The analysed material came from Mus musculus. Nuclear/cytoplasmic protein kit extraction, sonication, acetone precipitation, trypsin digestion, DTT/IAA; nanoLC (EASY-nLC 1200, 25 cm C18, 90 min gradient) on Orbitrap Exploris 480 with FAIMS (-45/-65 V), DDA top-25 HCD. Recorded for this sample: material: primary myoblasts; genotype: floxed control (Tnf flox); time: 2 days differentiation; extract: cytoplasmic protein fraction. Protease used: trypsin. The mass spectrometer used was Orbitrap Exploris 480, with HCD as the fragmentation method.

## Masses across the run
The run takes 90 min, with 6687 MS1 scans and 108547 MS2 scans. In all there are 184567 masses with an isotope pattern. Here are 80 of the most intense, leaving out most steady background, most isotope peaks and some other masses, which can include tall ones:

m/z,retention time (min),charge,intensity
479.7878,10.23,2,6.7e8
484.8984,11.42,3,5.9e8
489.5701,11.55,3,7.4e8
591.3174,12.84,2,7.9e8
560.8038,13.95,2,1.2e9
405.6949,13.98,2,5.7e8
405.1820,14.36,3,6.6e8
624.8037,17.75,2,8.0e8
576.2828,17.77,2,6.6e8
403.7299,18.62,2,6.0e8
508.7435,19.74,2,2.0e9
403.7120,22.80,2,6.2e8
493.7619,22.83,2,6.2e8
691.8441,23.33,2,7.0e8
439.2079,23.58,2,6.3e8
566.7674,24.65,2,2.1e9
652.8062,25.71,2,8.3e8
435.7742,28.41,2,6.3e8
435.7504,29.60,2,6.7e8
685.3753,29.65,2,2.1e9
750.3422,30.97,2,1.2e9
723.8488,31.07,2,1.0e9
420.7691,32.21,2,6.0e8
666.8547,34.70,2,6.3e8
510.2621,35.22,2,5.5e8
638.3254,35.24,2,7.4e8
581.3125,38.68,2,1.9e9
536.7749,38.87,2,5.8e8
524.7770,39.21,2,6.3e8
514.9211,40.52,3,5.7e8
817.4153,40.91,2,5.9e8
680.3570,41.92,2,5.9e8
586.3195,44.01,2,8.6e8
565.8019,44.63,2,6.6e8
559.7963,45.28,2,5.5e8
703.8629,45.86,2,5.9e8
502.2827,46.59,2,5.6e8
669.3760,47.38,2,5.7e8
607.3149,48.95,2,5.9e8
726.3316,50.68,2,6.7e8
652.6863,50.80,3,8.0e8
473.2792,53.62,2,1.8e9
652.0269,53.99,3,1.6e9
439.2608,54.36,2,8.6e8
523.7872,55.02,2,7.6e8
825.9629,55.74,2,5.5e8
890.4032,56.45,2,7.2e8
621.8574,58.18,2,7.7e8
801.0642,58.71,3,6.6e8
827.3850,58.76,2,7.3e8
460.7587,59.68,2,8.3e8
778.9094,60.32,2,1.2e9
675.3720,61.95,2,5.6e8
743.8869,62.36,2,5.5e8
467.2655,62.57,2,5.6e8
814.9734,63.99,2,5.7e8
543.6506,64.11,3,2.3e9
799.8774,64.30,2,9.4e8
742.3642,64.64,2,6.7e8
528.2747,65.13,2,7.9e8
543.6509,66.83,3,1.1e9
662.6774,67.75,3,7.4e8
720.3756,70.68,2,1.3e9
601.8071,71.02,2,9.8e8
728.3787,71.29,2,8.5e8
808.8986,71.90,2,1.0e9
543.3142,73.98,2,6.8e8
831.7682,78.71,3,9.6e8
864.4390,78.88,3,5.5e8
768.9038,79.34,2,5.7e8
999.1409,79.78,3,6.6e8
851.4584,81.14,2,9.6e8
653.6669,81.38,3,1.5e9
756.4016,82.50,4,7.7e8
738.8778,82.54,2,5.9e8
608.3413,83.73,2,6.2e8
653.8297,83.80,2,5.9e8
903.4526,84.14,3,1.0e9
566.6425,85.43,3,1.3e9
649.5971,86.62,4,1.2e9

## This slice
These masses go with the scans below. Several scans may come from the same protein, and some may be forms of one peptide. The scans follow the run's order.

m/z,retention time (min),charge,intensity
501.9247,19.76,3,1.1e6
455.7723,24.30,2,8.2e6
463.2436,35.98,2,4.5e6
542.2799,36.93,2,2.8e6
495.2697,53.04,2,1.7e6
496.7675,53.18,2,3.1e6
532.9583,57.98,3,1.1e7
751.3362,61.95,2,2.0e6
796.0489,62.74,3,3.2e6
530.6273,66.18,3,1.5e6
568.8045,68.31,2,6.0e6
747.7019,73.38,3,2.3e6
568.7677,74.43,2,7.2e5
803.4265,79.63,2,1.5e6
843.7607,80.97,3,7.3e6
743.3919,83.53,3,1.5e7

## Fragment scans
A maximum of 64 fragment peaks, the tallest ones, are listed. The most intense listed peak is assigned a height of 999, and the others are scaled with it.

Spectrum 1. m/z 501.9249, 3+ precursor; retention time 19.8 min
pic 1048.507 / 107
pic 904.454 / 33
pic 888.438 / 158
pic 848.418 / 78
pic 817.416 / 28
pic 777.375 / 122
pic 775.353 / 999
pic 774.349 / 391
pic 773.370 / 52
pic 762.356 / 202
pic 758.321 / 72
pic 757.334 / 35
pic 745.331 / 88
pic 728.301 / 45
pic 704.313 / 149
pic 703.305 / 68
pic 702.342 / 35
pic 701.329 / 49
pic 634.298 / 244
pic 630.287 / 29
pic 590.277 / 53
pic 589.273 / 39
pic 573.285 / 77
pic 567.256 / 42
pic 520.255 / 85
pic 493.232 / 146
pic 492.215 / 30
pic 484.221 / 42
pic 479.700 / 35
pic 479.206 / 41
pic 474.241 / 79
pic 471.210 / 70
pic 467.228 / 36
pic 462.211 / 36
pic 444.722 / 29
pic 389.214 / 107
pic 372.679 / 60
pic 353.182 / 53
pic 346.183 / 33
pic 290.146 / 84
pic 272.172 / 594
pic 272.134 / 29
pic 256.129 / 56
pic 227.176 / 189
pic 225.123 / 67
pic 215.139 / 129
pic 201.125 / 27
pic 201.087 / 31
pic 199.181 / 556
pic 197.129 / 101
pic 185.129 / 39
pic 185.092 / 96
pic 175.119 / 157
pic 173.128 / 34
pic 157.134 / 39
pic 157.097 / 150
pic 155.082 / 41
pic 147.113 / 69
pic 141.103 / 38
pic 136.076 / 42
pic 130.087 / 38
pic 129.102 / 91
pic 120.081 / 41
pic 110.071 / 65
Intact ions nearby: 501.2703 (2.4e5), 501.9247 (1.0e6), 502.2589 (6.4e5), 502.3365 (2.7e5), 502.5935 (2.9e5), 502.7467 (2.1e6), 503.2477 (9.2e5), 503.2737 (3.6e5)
Rank 1: SPAEAPLHVQSDPR
Probability correct: 45%
Interpreted peaks: 110.07 immonium H, 157.10 a2, 175.12 y1, 185.09 b2, 256.13 b3, 272.17 y2

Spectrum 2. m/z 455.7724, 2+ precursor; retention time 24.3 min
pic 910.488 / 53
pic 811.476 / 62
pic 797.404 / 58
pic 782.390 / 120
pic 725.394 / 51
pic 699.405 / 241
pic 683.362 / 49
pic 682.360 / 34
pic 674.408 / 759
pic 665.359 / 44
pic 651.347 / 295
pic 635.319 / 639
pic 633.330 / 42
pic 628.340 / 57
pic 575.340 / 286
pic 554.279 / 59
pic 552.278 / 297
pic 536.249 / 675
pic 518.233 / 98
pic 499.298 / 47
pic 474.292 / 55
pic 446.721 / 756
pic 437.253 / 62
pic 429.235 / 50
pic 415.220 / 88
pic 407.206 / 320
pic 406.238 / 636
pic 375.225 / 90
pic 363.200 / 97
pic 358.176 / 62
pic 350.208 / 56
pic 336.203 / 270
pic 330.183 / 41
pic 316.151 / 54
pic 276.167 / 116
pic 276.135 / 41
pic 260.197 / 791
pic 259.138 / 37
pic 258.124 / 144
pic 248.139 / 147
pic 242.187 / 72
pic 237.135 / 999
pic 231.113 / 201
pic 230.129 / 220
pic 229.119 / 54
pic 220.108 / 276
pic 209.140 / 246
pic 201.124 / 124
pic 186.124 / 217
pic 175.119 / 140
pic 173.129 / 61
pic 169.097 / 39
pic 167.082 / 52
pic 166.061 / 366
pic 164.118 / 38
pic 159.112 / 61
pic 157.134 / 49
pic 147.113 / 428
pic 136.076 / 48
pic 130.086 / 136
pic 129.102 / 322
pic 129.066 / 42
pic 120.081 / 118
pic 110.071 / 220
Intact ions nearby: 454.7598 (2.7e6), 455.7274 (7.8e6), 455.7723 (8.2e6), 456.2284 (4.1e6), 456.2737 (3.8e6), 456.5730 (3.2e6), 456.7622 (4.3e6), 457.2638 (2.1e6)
Rank 1: VHVTVDLK
Probability correct: 99%
Interpreted peaks: 110.07 immonium H, 129.10 y1-H2O, 130.09 y1-NH3, 147.11 y1, 173.13 VT-CO internal, 201.12 VT internal, 209.14 a2, 229.12 DL internal, 237.14 b2, 242.19 y2-H2O, 260.20 y2, 316.15 TVD internal, 336.20 b3, 375.23 y3, 406.24 y7^2, 415.22 VTVD internal, 429.24 TVDL internal, 437.25 b4, 474.29 y4, 575.34 y5, 633.33 b6-H2O, 651.35 b6, 674.41 y6
Likely co-fragmented peptide: QFVEMTR, charge 2, m/z 455.73; its peaks: 175.12 y1, 276.14 b2, 276.17 y2, 407.21 y3, 536.25 y4, 635.32 y5, 782.39 y6

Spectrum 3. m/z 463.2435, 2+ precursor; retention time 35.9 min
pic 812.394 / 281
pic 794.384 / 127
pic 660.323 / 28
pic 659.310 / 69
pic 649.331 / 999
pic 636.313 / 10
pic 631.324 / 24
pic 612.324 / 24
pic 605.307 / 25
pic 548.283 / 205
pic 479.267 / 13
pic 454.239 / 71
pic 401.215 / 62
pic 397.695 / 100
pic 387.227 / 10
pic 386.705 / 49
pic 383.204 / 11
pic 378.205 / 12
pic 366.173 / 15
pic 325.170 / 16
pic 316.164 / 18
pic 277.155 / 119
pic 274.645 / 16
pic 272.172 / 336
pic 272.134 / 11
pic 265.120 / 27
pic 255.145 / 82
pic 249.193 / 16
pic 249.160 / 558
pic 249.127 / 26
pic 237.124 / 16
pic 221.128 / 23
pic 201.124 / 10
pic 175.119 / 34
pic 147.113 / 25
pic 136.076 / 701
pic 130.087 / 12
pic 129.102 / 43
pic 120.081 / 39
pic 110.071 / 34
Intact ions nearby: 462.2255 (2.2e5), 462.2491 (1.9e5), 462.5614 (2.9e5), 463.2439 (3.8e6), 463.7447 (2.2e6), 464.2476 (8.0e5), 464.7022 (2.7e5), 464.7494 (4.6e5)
Rank 1: LYTFEPR
Probability correct: 99%
Interpreted peaks: 120.08 immonium F, 136.08 immonium Y, 175.12 y1, 237.12 YT-CO internal, 249.16 a2, 255.15 y2-NH3, 265.12 YT internal, 272.17 y2, 274.65 y4^2, 277.16 b2, 316.16 y5-H2O^2, 325.17 y5^2, 378.21 b3, 383.20 y3-H2O, 397.70 y6-H2O^2, 401.22 y3, 454.24 parent-H2O^2, 548.28 y4, 631.32 y5-H2O, 649.33 y5, 794.38 y6-H2O, 812.39 y6

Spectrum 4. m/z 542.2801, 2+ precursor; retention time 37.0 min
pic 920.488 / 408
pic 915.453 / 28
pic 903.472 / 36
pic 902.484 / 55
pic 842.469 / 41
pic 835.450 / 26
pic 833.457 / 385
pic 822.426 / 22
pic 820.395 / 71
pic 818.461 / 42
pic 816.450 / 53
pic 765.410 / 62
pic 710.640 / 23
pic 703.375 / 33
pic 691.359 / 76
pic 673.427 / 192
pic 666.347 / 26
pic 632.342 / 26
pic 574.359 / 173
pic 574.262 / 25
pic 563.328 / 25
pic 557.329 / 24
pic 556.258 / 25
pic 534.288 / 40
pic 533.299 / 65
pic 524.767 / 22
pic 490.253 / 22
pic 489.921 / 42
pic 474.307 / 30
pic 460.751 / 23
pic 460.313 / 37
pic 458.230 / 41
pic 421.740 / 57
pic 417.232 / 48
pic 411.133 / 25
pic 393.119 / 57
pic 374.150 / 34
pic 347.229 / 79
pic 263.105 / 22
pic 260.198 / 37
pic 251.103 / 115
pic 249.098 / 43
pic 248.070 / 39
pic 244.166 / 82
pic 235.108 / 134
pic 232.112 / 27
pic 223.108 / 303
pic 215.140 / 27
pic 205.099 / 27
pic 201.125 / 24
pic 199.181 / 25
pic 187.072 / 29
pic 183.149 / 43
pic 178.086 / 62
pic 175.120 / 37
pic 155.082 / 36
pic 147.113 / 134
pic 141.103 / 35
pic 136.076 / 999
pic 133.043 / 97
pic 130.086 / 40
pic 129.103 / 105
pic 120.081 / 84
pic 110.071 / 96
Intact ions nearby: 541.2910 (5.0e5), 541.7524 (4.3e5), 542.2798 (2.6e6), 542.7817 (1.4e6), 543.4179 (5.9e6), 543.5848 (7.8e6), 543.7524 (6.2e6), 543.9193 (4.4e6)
Rank 1: YSC[Carbamidomethyl]VNLSIK
Probability correct: 99%
Interpreted peaks: 129.10 y1-H2O, 130.09 y1-NH3, 133.04 immonium C(cam), 136.08 immonium Y, 147.11 y1, 201.13 LS internal, 223.11 a2, 248.07 SC[Carbamidomethyl] internal, 251.10 b2, 260.20 y2, 347.23 y3, 374.15 C[Carbamidomethyl]VN internal, 411.13 b3, 417.23 y7^2, 460.31 y4, 460.75 y8^2, 557.33 y5-NH3, 574.36 y5, 673.43 y6, 833.46 y7, 902.48 y8-H2O, 920.49 y8

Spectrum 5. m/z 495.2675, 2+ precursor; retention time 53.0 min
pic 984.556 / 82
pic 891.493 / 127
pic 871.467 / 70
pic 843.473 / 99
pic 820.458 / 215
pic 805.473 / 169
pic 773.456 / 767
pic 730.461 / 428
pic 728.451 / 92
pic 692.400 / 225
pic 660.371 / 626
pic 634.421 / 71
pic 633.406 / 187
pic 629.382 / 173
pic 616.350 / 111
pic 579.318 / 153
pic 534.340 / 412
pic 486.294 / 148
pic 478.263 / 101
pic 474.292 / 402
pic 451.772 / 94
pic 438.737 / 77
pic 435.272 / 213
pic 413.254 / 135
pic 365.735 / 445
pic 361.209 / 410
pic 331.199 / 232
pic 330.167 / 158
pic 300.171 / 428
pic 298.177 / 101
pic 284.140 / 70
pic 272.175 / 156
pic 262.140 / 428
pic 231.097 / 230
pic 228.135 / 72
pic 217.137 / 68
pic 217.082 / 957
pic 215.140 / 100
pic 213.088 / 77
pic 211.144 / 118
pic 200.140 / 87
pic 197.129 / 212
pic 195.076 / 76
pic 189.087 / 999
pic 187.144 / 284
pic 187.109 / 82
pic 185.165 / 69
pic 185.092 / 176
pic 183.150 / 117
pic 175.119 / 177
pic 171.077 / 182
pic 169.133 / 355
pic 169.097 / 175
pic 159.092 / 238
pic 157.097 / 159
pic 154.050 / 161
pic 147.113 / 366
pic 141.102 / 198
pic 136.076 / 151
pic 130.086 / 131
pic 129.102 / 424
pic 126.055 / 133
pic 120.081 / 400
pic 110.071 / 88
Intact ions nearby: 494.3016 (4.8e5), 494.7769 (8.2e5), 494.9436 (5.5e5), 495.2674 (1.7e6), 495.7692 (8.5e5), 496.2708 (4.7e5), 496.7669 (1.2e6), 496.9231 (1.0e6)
Rank 1: SELWIVDK
Probability correct: 99%
Interpreted peaks: 129.10 y1-H2O, 130.09 y1-NH3, 147.11 y1, 159.09 immonium W, 189.09 a2, 217.08 b2, 262.14 y2, 330.17 b3, 361.21 y3, 413.25 LWI internal, 474.29 y4, 660.37 y5, 773.46 y6

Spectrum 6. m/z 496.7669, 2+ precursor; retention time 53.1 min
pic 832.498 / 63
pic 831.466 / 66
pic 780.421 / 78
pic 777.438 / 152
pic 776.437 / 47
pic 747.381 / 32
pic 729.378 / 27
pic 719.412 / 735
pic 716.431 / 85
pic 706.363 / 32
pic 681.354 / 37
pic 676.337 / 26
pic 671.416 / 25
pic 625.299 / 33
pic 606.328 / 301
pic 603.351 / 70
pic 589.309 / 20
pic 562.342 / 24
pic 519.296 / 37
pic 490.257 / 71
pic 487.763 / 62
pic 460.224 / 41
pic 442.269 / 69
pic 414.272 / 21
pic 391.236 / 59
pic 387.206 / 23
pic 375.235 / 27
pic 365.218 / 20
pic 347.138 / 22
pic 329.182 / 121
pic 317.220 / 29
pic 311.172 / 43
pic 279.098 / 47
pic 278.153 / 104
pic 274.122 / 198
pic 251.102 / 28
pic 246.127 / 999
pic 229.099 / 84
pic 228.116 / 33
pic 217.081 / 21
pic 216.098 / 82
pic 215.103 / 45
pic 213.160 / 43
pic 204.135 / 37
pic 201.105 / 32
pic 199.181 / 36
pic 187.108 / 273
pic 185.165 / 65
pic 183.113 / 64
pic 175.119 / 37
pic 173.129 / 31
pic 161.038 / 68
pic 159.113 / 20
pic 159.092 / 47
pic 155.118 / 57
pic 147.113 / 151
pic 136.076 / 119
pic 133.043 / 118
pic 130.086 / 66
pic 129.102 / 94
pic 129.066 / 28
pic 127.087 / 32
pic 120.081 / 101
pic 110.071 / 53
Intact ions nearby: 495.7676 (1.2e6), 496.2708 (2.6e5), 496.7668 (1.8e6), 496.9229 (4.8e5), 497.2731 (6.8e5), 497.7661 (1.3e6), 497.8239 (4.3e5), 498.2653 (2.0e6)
Rank 1: C[Carbamidomethyl]IISQLMK
Probability correct: 99%
Interpreted peaks: 129.10 y1-H2O, 130.09 y1-NH3, 133.04 a1, 147.11 y1, 216.10 SQ internal, 246.13 a2, 274.12 b2, 278.15 y2, 311.17 ISQ-H2O internal, 329.18 ISQ internal, 387.21 b3, 391.24 y3, 442.27 IISQ internal, 460.22 SQLM internal, 487.76 parent-H2O^2, 519.30 y4, 606.33 y5, 719.41 y6, 832.50 y7

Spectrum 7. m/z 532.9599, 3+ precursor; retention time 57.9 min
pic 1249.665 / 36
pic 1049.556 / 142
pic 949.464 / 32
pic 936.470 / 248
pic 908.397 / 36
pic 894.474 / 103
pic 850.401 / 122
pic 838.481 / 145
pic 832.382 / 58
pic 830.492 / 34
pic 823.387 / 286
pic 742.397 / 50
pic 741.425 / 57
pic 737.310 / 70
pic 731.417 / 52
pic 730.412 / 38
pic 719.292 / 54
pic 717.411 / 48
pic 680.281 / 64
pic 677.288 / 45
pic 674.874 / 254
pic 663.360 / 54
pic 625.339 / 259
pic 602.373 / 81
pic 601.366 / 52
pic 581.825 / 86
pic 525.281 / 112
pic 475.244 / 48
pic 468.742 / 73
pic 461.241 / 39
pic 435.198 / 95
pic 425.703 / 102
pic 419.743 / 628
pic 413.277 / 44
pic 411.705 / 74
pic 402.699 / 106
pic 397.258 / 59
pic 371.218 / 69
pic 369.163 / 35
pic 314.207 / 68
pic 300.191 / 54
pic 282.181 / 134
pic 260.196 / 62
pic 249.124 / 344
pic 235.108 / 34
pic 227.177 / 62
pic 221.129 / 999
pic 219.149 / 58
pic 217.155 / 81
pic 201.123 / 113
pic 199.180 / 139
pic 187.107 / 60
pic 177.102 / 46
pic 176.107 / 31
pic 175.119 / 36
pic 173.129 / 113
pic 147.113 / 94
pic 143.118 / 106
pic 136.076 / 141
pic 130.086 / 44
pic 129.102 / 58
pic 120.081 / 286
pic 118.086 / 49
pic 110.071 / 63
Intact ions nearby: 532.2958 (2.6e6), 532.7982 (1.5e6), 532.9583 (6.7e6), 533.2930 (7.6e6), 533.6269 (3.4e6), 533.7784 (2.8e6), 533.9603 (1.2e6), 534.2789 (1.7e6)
Rank 1: TFVSLLIC[Carbamidomethyl]EHHLK
Probability correct: 99%
Interpreted peaks: 110.07 immonium H, 120.08 immonium F, 129.10 y1-H2O, 130.09 y1-NH3, 147.11 y1, 173.13 SL-CO internal, 187.11 VS internal, 199.18 LL-CO internal, 201.12 SL internal, 221.13 a2, 227.18 LL internal, 249.12 b2, 260.20 y2, 282.18 VSL-H2O internal, 300.19 VSL internal, 314.21 SLL internal, 397.26 y3, 413.28 VSLL internal, 468.74 y7^2, 525.28 y8^2, 581.83 y9^2, 625.34 y10^2, 663.36 y5, 674.87 y11^2, 823.39 y6, 936.47 y7, 1049.56 y8, 1249.67 y10

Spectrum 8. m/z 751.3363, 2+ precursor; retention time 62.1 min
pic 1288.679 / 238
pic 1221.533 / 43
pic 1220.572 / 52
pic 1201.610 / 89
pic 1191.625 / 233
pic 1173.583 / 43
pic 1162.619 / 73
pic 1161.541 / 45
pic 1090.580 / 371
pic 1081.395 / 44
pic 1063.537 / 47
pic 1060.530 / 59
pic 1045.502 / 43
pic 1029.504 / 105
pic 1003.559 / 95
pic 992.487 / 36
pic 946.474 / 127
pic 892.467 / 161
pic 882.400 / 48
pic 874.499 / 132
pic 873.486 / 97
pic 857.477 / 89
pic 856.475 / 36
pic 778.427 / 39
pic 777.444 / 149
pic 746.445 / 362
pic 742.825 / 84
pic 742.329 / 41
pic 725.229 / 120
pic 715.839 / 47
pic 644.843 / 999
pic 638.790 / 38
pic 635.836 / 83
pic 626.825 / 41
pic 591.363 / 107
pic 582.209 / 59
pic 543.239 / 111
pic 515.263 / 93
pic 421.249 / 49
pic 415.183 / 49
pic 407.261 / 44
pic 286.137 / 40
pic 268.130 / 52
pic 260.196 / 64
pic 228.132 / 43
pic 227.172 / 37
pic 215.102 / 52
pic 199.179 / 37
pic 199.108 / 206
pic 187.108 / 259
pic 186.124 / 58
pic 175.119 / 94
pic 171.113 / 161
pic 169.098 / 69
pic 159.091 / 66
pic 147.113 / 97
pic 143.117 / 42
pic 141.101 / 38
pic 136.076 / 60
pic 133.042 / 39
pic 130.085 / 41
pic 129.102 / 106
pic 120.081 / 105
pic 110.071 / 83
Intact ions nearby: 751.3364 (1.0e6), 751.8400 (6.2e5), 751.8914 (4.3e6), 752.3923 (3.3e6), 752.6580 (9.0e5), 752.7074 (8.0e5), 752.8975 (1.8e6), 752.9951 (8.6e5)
Rank 1: [Gln->pyro-Glu]-QNC[Carbamidomethyl]SHDWGIFVR
Probability correct: 99%
Interpreted peaks: 110.07 immonium H, 120.08 immonium F, 133.04 immonium C(cam), 159.09 immonium W, 175.12 y1, 421.25 y3, 515.26 y8^2, 591.36 y5, 638.79 y10^2, 725.23 b6, 742.33 parent-H2O^2, 742.83 parent-NH3^2, 777.44 y6, 892.47 y7, 1081.40 b9
Likely co-fragmented peptide: DVPTSEQPELFLK, charge 2, m/z 751.89; its peaks: 147.11 y1, 215.10 b2, 260.20 y2, 407.26 y3, 746.45 y6, 874.50 y7, 1090.58 y9, 1191.63 y10, 1288.68 y11

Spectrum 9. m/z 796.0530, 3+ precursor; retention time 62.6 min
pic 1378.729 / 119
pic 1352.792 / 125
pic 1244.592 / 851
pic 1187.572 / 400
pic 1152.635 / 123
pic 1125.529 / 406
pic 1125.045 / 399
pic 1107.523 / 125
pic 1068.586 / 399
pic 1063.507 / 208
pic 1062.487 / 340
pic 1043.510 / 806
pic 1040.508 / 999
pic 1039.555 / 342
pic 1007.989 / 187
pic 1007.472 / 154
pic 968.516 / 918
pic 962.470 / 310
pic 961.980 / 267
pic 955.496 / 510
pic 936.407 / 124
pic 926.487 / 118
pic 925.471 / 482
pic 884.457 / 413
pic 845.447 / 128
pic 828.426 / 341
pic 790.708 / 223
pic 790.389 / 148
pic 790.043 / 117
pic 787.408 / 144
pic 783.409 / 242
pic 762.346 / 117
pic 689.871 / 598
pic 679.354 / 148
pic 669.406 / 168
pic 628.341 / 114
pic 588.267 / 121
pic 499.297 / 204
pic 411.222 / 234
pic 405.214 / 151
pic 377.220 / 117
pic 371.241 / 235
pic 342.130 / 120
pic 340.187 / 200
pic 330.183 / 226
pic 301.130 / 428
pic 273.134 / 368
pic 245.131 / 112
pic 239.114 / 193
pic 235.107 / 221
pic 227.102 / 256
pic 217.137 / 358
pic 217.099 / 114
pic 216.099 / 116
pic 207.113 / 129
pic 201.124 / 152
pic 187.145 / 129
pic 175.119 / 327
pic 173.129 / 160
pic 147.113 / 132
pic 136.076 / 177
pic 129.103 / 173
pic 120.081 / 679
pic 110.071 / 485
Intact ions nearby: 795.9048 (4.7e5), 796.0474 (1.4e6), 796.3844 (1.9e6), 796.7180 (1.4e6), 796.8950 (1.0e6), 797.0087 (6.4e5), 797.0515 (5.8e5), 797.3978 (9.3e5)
Rank 1: MLQNDEPEDFVIATGEVHSVR
Probability correct: 90%
Interpreted peaks: 110.07 immonium H, 120.08 immonium F, 175.12 y1, 217.14 a2, 245.13 b2, 342.13 DEP internal, 588.27 PEDFV internal, 783.41 y7, 790.04 parent-H2O^3, 828.43 y15^2, 884.46 y8, 955.50 y9, 1007.47 y18^2, 1062.49 y19-H2O^2, 1068.59 y10

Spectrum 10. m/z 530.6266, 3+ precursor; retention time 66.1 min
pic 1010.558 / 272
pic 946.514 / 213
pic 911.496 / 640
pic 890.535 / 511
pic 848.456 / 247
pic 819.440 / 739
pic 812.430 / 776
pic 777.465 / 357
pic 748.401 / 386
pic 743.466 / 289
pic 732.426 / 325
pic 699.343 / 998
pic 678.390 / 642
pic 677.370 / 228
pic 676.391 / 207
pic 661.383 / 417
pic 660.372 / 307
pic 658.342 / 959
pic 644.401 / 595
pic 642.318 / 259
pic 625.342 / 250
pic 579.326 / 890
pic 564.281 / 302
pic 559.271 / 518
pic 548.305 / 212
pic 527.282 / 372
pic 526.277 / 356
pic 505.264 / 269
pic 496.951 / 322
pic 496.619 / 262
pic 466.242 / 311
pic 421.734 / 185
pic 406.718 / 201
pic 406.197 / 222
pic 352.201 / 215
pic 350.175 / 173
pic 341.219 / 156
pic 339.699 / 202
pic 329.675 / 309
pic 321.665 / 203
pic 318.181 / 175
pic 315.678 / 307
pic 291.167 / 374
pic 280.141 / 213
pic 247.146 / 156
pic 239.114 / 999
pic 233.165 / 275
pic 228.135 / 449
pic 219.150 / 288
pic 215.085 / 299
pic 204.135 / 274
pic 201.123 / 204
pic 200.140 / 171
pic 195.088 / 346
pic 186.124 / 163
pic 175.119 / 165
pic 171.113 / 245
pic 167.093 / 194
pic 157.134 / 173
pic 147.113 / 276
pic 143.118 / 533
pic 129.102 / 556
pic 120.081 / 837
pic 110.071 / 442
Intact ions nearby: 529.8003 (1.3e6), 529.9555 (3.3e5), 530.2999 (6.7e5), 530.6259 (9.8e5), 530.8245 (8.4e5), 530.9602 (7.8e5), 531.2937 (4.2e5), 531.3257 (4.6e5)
Rank 1: HHGLNVLAALC[Carbamidomethyl]SIGK
Probability correct: 98%
Interpreted peaks: 110.07 immonium H, 129.10 y1-H2O, 147.11 y1, 186.12 y2-H2O, 204.14 y2, 280.14 b5^2, 329.68 b6^2, 421.73 b8^2, 559.27 b5, 564.28 y5, 658.34 b6, 677.37 y6, 748.40 y7, 819.44 y8
Likely co-fragmented peptide: AVFVLSSPLK, charge 2, m/z 530.82; its peaks: 171.11 b2, 318.18 b3, 644.40 y6, 743.47 y7, 890.54 y8

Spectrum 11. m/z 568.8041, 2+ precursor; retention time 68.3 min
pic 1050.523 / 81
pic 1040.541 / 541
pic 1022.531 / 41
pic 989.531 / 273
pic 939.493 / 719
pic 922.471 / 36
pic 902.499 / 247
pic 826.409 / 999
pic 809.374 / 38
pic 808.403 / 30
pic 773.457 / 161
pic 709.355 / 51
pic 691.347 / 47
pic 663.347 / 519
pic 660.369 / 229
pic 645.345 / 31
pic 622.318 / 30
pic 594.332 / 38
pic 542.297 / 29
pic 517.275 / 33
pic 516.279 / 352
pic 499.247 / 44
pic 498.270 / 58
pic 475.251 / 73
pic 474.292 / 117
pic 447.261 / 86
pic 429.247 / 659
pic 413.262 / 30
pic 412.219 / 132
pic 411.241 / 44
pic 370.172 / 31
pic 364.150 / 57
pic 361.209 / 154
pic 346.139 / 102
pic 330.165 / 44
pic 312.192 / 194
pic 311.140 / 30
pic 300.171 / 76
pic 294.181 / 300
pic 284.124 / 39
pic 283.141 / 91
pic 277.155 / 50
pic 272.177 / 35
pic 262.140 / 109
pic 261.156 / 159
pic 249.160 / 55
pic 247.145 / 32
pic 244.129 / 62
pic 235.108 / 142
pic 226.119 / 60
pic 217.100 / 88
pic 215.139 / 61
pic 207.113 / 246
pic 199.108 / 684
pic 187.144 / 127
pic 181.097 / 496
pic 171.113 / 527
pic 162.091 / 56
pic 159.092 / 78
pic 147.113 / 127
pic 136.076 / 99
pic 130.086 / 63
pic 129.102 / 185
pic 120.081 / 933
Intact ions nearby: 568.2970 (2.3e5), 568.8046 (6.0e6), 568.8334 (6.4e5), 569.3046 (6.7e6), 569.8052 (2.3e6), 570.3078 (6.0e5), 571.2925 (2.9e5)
Compared with scan 5, the neutral mass is about 147.07 Da heavier. Recurring here: scan 5's y1, y2, y3, y4, y5 and y6. Shifted by that mass: that scan's b2 to 364.15 (b3 here).
Rank 1: FSELWIVDK
Probability correct: 99%
Interpreted peaks: 120.08 immonium F, 129.10 y1-H2O, 130.09 y1-NH3, 147.11 y1, 159.09 immonium W, 207.11 a2, 217.10 b2-H2O, 235.11 b2, 244.13 y2-H2O, 262.14 y2, 330.17 SEL internal, 346.14 b3-H2O, 361.21 y3, 364.15 b3, 474.29 y4, 542.30 ELWI internal, 660.37 y5, 773.46 y6, 902.50 y7, 989.53 y8

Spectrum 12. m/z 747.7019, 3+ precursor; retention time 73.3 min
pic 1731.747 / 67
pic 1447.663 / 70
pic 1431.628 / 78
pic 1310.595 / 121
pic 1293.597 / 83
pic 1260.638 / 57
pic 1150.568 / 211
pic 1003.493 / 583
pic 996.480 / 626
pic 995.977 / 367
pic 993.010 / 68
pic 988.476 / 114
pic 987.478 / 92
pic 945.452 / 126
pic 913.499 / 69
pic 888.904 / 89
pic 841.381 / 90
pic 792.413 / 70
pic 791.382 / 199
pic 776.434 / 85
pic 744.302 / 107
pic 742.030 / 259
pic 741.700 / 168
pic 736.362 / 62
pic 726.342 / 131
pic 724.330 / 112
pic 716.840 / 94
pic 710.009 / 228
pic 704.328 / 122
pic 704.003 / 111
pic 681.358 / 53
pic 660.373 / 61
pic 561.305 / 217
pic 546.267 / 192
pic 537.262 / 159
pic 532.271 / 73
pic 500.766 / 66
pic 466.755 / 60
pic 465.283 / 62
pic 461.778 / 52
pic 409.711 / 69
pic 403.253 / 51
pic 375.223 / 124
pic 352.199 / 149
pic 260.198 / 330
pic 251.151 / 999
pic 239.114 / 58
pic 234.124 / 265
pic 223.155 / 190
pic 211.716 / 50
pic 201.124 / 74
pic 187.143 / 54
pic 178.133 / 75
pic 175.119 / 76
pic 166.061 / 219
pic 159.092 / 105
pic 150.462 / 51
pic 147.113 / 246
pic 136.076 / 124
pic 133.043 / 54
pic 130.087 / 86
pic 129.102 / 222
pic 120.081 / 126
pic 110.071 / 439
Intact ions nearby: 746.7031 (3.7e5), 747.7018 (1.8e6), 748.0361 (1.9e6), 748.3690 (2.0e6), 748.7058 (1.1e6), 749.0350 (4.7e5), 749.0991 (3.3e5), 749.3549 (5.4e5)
Rank 1: LHTLVTEHC[Carbamidomethyl]FPDMVWDLK
Probability correct: 99%
Interpreted peaks: 110.07 immonium H, 120.08 immonium F, 129.10 y1-H2O, 130.09 y1-NH3, 133.04 immonium C(cam), 147.11 y1, 159.09 immonium W, 201.12 VT internal, 223.16 a2, 239.11 HT internal, 251.15 b2, 260.20 y2, 352.20 b3, 375.22 y3, 465.28 b4, 537.26 b9-H2O^2, 546.27 b9^2, 561.31 y4, 660.37 y5, 710.01 y17^3, 716.84 b12-H2O^2, 724.33 y11^2, 741.70 parent-H2O^3, 742.03 parent-NH3^3, 744.30 PDMVWD internal, 776.43 b7-H2O, 888.90 y14^2, 913.50 b8-H2O, 945.45 y15^2, 995.98 y16^2, 996.48 y16^2 isotope, 1003.49 y8, 1150.57 y9, 1310.60 y10, 1447.66 y11

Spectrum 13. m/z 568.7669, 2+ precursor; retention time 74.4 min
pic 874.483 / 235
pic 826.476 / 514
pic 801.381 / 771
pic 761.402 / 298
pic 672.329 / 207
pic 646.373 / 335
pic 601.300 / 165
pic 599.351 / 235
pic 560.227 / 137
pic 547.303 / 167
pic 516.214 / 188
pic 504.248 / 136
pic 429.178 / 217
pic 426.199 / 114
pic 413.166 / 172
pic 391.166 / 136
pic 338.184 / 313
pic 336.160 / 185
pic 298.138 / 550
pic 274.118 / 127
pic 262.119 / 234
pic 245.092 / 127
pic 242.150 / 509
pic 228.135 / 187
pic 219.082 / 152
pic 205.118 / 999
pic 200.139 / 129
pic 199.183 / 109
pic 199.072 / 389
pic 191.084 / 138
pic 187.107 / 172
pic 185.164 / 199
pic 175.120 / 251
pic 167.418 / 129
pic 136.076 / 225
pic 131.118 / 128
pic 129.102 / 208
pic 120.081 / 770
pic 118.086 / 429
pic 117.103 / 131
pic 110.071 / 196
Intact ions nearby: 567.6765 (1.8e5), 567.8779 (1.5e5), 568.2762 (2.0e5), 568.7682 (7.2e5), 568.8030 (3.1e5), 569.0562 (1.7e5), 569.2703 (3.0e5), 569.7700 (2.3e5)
Rank 1: IQFDPAEMSV
Probability correct: 99%
Interpreted peaks: 118.09 y1, 120.08 immonium F, 187.11 y2-H2O, 205.12 y2, 242.15 b2, 298.14 PAE internal, 336.16 y3, 413.17 DPAE internal, 429.18 PAEM internal, 504.25 b4, 516.21 PAEMS internal, 601.30 b5, 672.33 b6, 801.38 b7

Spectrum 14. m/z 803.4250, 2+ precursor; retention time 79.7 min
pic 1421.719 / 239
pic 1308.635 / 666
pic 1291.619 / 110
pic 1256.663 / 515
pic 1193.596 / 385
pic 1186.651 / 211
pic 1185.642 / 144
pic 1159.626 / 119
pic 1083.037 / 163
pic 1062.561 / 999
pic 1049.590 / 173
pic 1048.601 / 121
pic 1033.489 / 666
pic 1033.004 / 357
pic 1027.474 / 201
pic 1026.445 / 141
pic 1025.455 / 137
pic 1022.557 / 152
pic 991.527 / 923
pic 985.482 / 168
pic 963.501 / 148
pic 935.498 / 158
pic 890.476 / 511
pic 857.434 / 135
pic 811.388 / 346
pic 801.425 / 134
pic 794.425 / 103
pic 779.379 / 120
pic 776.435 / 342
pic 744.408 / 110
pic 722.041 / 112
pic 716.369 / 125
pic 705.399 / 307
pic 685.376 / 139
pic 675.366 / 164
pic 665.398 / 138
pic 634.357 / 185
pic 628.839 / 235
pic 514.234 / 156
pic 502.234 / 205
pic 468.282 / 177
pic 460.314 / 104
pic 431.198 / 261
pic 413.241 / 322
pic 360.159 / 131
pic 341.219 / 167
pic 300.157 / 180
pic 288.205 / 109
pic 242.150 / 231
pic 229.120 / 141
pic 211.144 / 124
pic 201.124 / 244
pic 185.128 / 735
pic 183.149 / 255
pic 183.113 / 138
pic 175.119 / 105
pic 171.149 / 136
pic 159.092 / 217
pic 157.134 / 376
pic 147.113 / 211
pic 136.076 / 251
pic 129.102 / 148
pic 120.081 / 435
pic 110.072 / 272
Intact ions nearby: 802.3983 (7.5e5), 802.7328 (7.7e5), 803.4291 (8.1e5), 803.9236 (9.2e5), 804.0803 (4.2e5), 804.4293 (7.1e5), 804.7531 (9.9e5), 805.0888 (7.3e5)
Rank 1: LALDMATNAACASLLK
Probability correct: 99%
Interpreted peaks: 129.10 y1-H2O, 147.11 y1, 157.13 a2, 183.11 SL-H2O internal, 185.13 b2, 201.12 SL internal, 229.12 LD internal, 300.16 ALD internal, 360.16 LDM internal, 413.24 b4, 431.20 ALDM internal, 460.31 y4, 634.36 y6, 705.40 y7, 716.37 b7, 776.44 y8, 794.43 parent-H2O^2, 890.48 y9, 991.53 y10, 1062.56 y11, 1193.60 y12, 1291.62 y13-NH3, 1308.64 y13, 1421.72 y14

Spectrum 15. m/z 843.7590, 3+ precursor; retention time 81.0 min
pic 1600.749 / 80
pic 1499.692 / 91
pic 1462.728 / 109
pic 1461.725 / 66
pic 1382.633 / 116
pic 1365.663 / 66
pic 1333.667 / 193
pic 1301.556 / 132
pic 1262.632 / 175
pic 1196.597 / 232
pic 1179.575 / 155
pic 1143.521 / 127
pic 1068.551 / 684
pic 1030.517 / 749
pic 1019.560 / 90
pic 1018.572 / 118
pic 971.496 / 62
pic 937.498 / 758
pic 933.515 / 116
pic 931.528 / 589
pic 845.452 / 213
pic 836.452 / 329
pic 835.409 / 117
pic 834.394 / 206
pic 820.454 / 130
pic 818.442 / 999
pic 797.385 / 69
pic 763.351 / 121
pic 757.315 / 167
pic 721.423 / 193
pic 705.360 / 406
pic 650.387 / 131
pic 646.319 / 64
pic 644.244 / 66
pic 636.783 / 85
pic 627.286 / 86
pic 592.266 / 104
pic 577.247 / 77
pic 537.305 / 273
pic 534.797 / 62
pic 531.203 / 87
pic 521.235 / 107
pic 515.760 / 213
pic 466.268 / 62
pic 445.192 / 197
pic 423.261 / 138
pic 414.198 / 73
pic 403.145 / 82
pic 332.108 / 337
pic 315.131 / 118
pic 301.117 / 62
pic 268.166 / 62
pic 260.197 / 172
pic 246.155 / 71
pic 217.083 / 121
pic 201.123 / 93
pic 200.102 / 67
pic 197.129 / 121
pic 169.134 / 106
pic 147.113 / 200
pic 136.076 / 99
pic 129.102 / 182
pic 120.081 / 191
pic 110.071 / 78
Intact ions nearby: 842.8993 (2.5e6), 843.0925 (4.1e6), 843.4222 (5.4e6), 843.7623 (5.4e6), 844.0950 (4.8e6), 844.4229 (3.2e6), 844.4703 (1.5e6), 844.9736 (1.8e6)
Rank 1: KYNDALIISEDAQMTDALNYLK
Probability correct: 99%
Interpreted peaks: 129.10 y1-H2O, 136.08 immonium Y, 147.11 y1, 200.10 AQ internal, 201.12 IS internal, 217.08 SE internal, 260.20 y2, 301.12 NDA internal, 315.13 DAQ internal, 332.11 SED internal, 403.15 SEDA internal, 414.20 NDAL internal, 423.26 y3, 445.19 ISED internal, 466.27 b8^2, 521.24 b4, 537.31 y4, 592.27 b5, 650.39 y5, 705.36 b6, 721.42 y6, 818.44 b7, 836.45 y7, 931.53 b8, 937.50 y8, 1018.57 b9, 1068.55 y9, 1179.58 y10-NH3, 1196.60 y10, 1262.63 b11, 1333.67 b12, 1461.73 b13, 1462.73 b13 isotope

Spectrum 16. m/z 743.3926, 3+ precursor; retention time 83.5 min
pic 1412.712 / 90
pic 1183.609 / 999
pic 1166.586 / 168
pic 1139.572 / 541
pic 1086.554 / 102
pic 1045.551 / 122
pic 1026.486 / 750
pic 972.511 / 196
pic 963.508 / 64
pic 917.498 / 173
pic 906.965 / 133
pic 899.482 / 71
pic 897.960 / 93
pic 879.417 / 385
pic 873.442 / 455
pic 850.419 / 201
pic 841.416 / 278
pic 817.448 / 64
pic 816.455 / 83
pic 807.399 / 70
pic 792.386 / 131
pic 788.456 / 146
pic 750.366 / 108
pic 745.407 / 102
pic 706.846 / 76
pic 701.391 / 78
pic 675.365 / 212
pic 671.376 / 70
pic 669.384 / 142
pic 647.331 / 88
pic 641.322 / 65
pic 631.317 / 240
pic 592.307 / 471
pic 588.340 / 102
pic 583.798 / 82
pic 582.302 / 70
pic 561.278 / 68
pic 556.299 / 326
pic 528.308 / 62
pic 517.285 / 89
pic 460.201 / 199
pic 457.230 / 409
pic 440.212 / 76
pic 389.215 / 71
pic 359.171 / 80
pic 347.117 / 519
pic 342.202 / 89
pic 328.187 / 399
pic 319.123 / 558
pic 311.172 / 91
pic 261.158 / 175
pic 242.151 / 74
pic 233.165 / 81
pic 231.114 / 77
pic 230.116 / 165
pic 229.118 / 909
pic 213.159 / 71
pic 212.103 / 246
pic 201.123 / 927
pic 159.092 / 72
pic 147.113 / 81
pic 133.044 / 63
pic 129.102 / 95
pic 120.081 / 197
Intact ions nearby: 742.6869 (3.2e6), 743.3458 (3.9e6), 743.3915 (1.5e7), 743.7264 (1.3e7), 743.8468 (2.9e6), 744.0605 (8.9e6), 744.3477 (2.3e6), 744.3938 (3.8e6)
Rank 1: DIVEVLFTQPNVELNQQNK
Probability correct: 99%
Interpreted peaks: 120.08 immonium F, 129.10 y1-H2O, 147.11 y1, 201.12 a2, 212.10 PN internal, 213.16 IV internal, 229.12 b2, 261.16 y2, 311.17 PNV internal, 328.19 b3, 342.20 IVE internal, 389.22 y3, 440.21 PNVE internal, 457.23 b4, 556.30 b5, 583.80 y10-NH3^2, 592.31 y10^2, 631.32 y5, 647.33 y11-H2O^2, 669.38 b6, 788.46 a7, 816.46 b7, 873.44 y7, 899.48 b8-H2O, 917.50 b8, 972.51 y8, 1045.55 b9, 1086.55 y9, 1166.59 y10-NH3, 1183.61 y10, 1412.71 y12

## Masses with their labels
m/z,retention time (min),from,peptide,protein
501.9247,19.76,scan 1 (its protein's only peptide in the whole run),SPAEAPLHVQSDPR (only a guess),"Ric1, if the peptide is right (rests on one peptide)"
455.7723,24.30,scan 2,VHVTVDLK,Gmds
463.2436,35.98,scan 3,LYTFEPR,Ostf1
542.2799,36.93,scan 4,YSC[Carbamidomethyl]VNLSIK,Gsdmd
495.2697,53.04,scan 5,SELWIVDK,Rigi
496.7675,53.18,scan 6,C[Carbamidomethyl]IISQLMK,Rigi
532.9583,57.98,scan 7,TFVSLLIC[Carbamidomethyl]EHHLK,Rigi
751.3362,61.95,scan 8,[Gln->pyro-Glu]-QNC[Carbamidomethyl]SHDWGIFVR,Rigi
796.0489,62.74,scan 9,MLQNDEPEDFVIATGEVHSVR,Gmds
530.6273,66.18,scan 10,HHGLNVLAALC[Carbamidomethyl]SIGK,Gsdmd
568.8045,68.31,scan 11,FSELWIVDK,Rigi
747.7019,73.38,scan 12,LHTLVTEHC[Carbamidomethyl]FPDMVWDLK,Mrpl45
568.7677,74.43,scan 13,IQFDPAEMSV,Rigi
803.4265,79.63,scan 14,LALDMATNAACASLLK,Ostf1
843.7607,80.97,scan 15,KYNDALIISEDAQMTDALNYLK,Rigi
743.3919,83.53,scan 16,DIVEVLFTQPNVELNQQNK,Ostf1

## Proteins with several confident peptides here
- Scans 2 and 9: 2 peptides of GDP-mannose 4,6 dehydratase (Gmds, Q8K0C9). These scans cover residues 262-282 and 315-322 of its 372 residues.
- Scans 3, 14 and 16: 3 peptides of Osteoclast-stimulating factor 1 (Ostf1, Q62422). These scans cover residues 20-26, 120-138 and 175-190 of its 215 residues.
- Scans 4 and 10: 2 peptides of Gasdermin-D (Gsdmd, Q9D8T2). These scans cover residues 55-63 and 255-269 of its 487 residues.
- Scans 5, 6, 7, 8, 11, 13 and 15: 7 peptides of Antiviral innate immune response receptor RIG-I (Rigi, Q6Q899). These scans cover residues 182-190, 272-284, 474-481, 548-569, 868-879 and 917-926 of its 926 residues.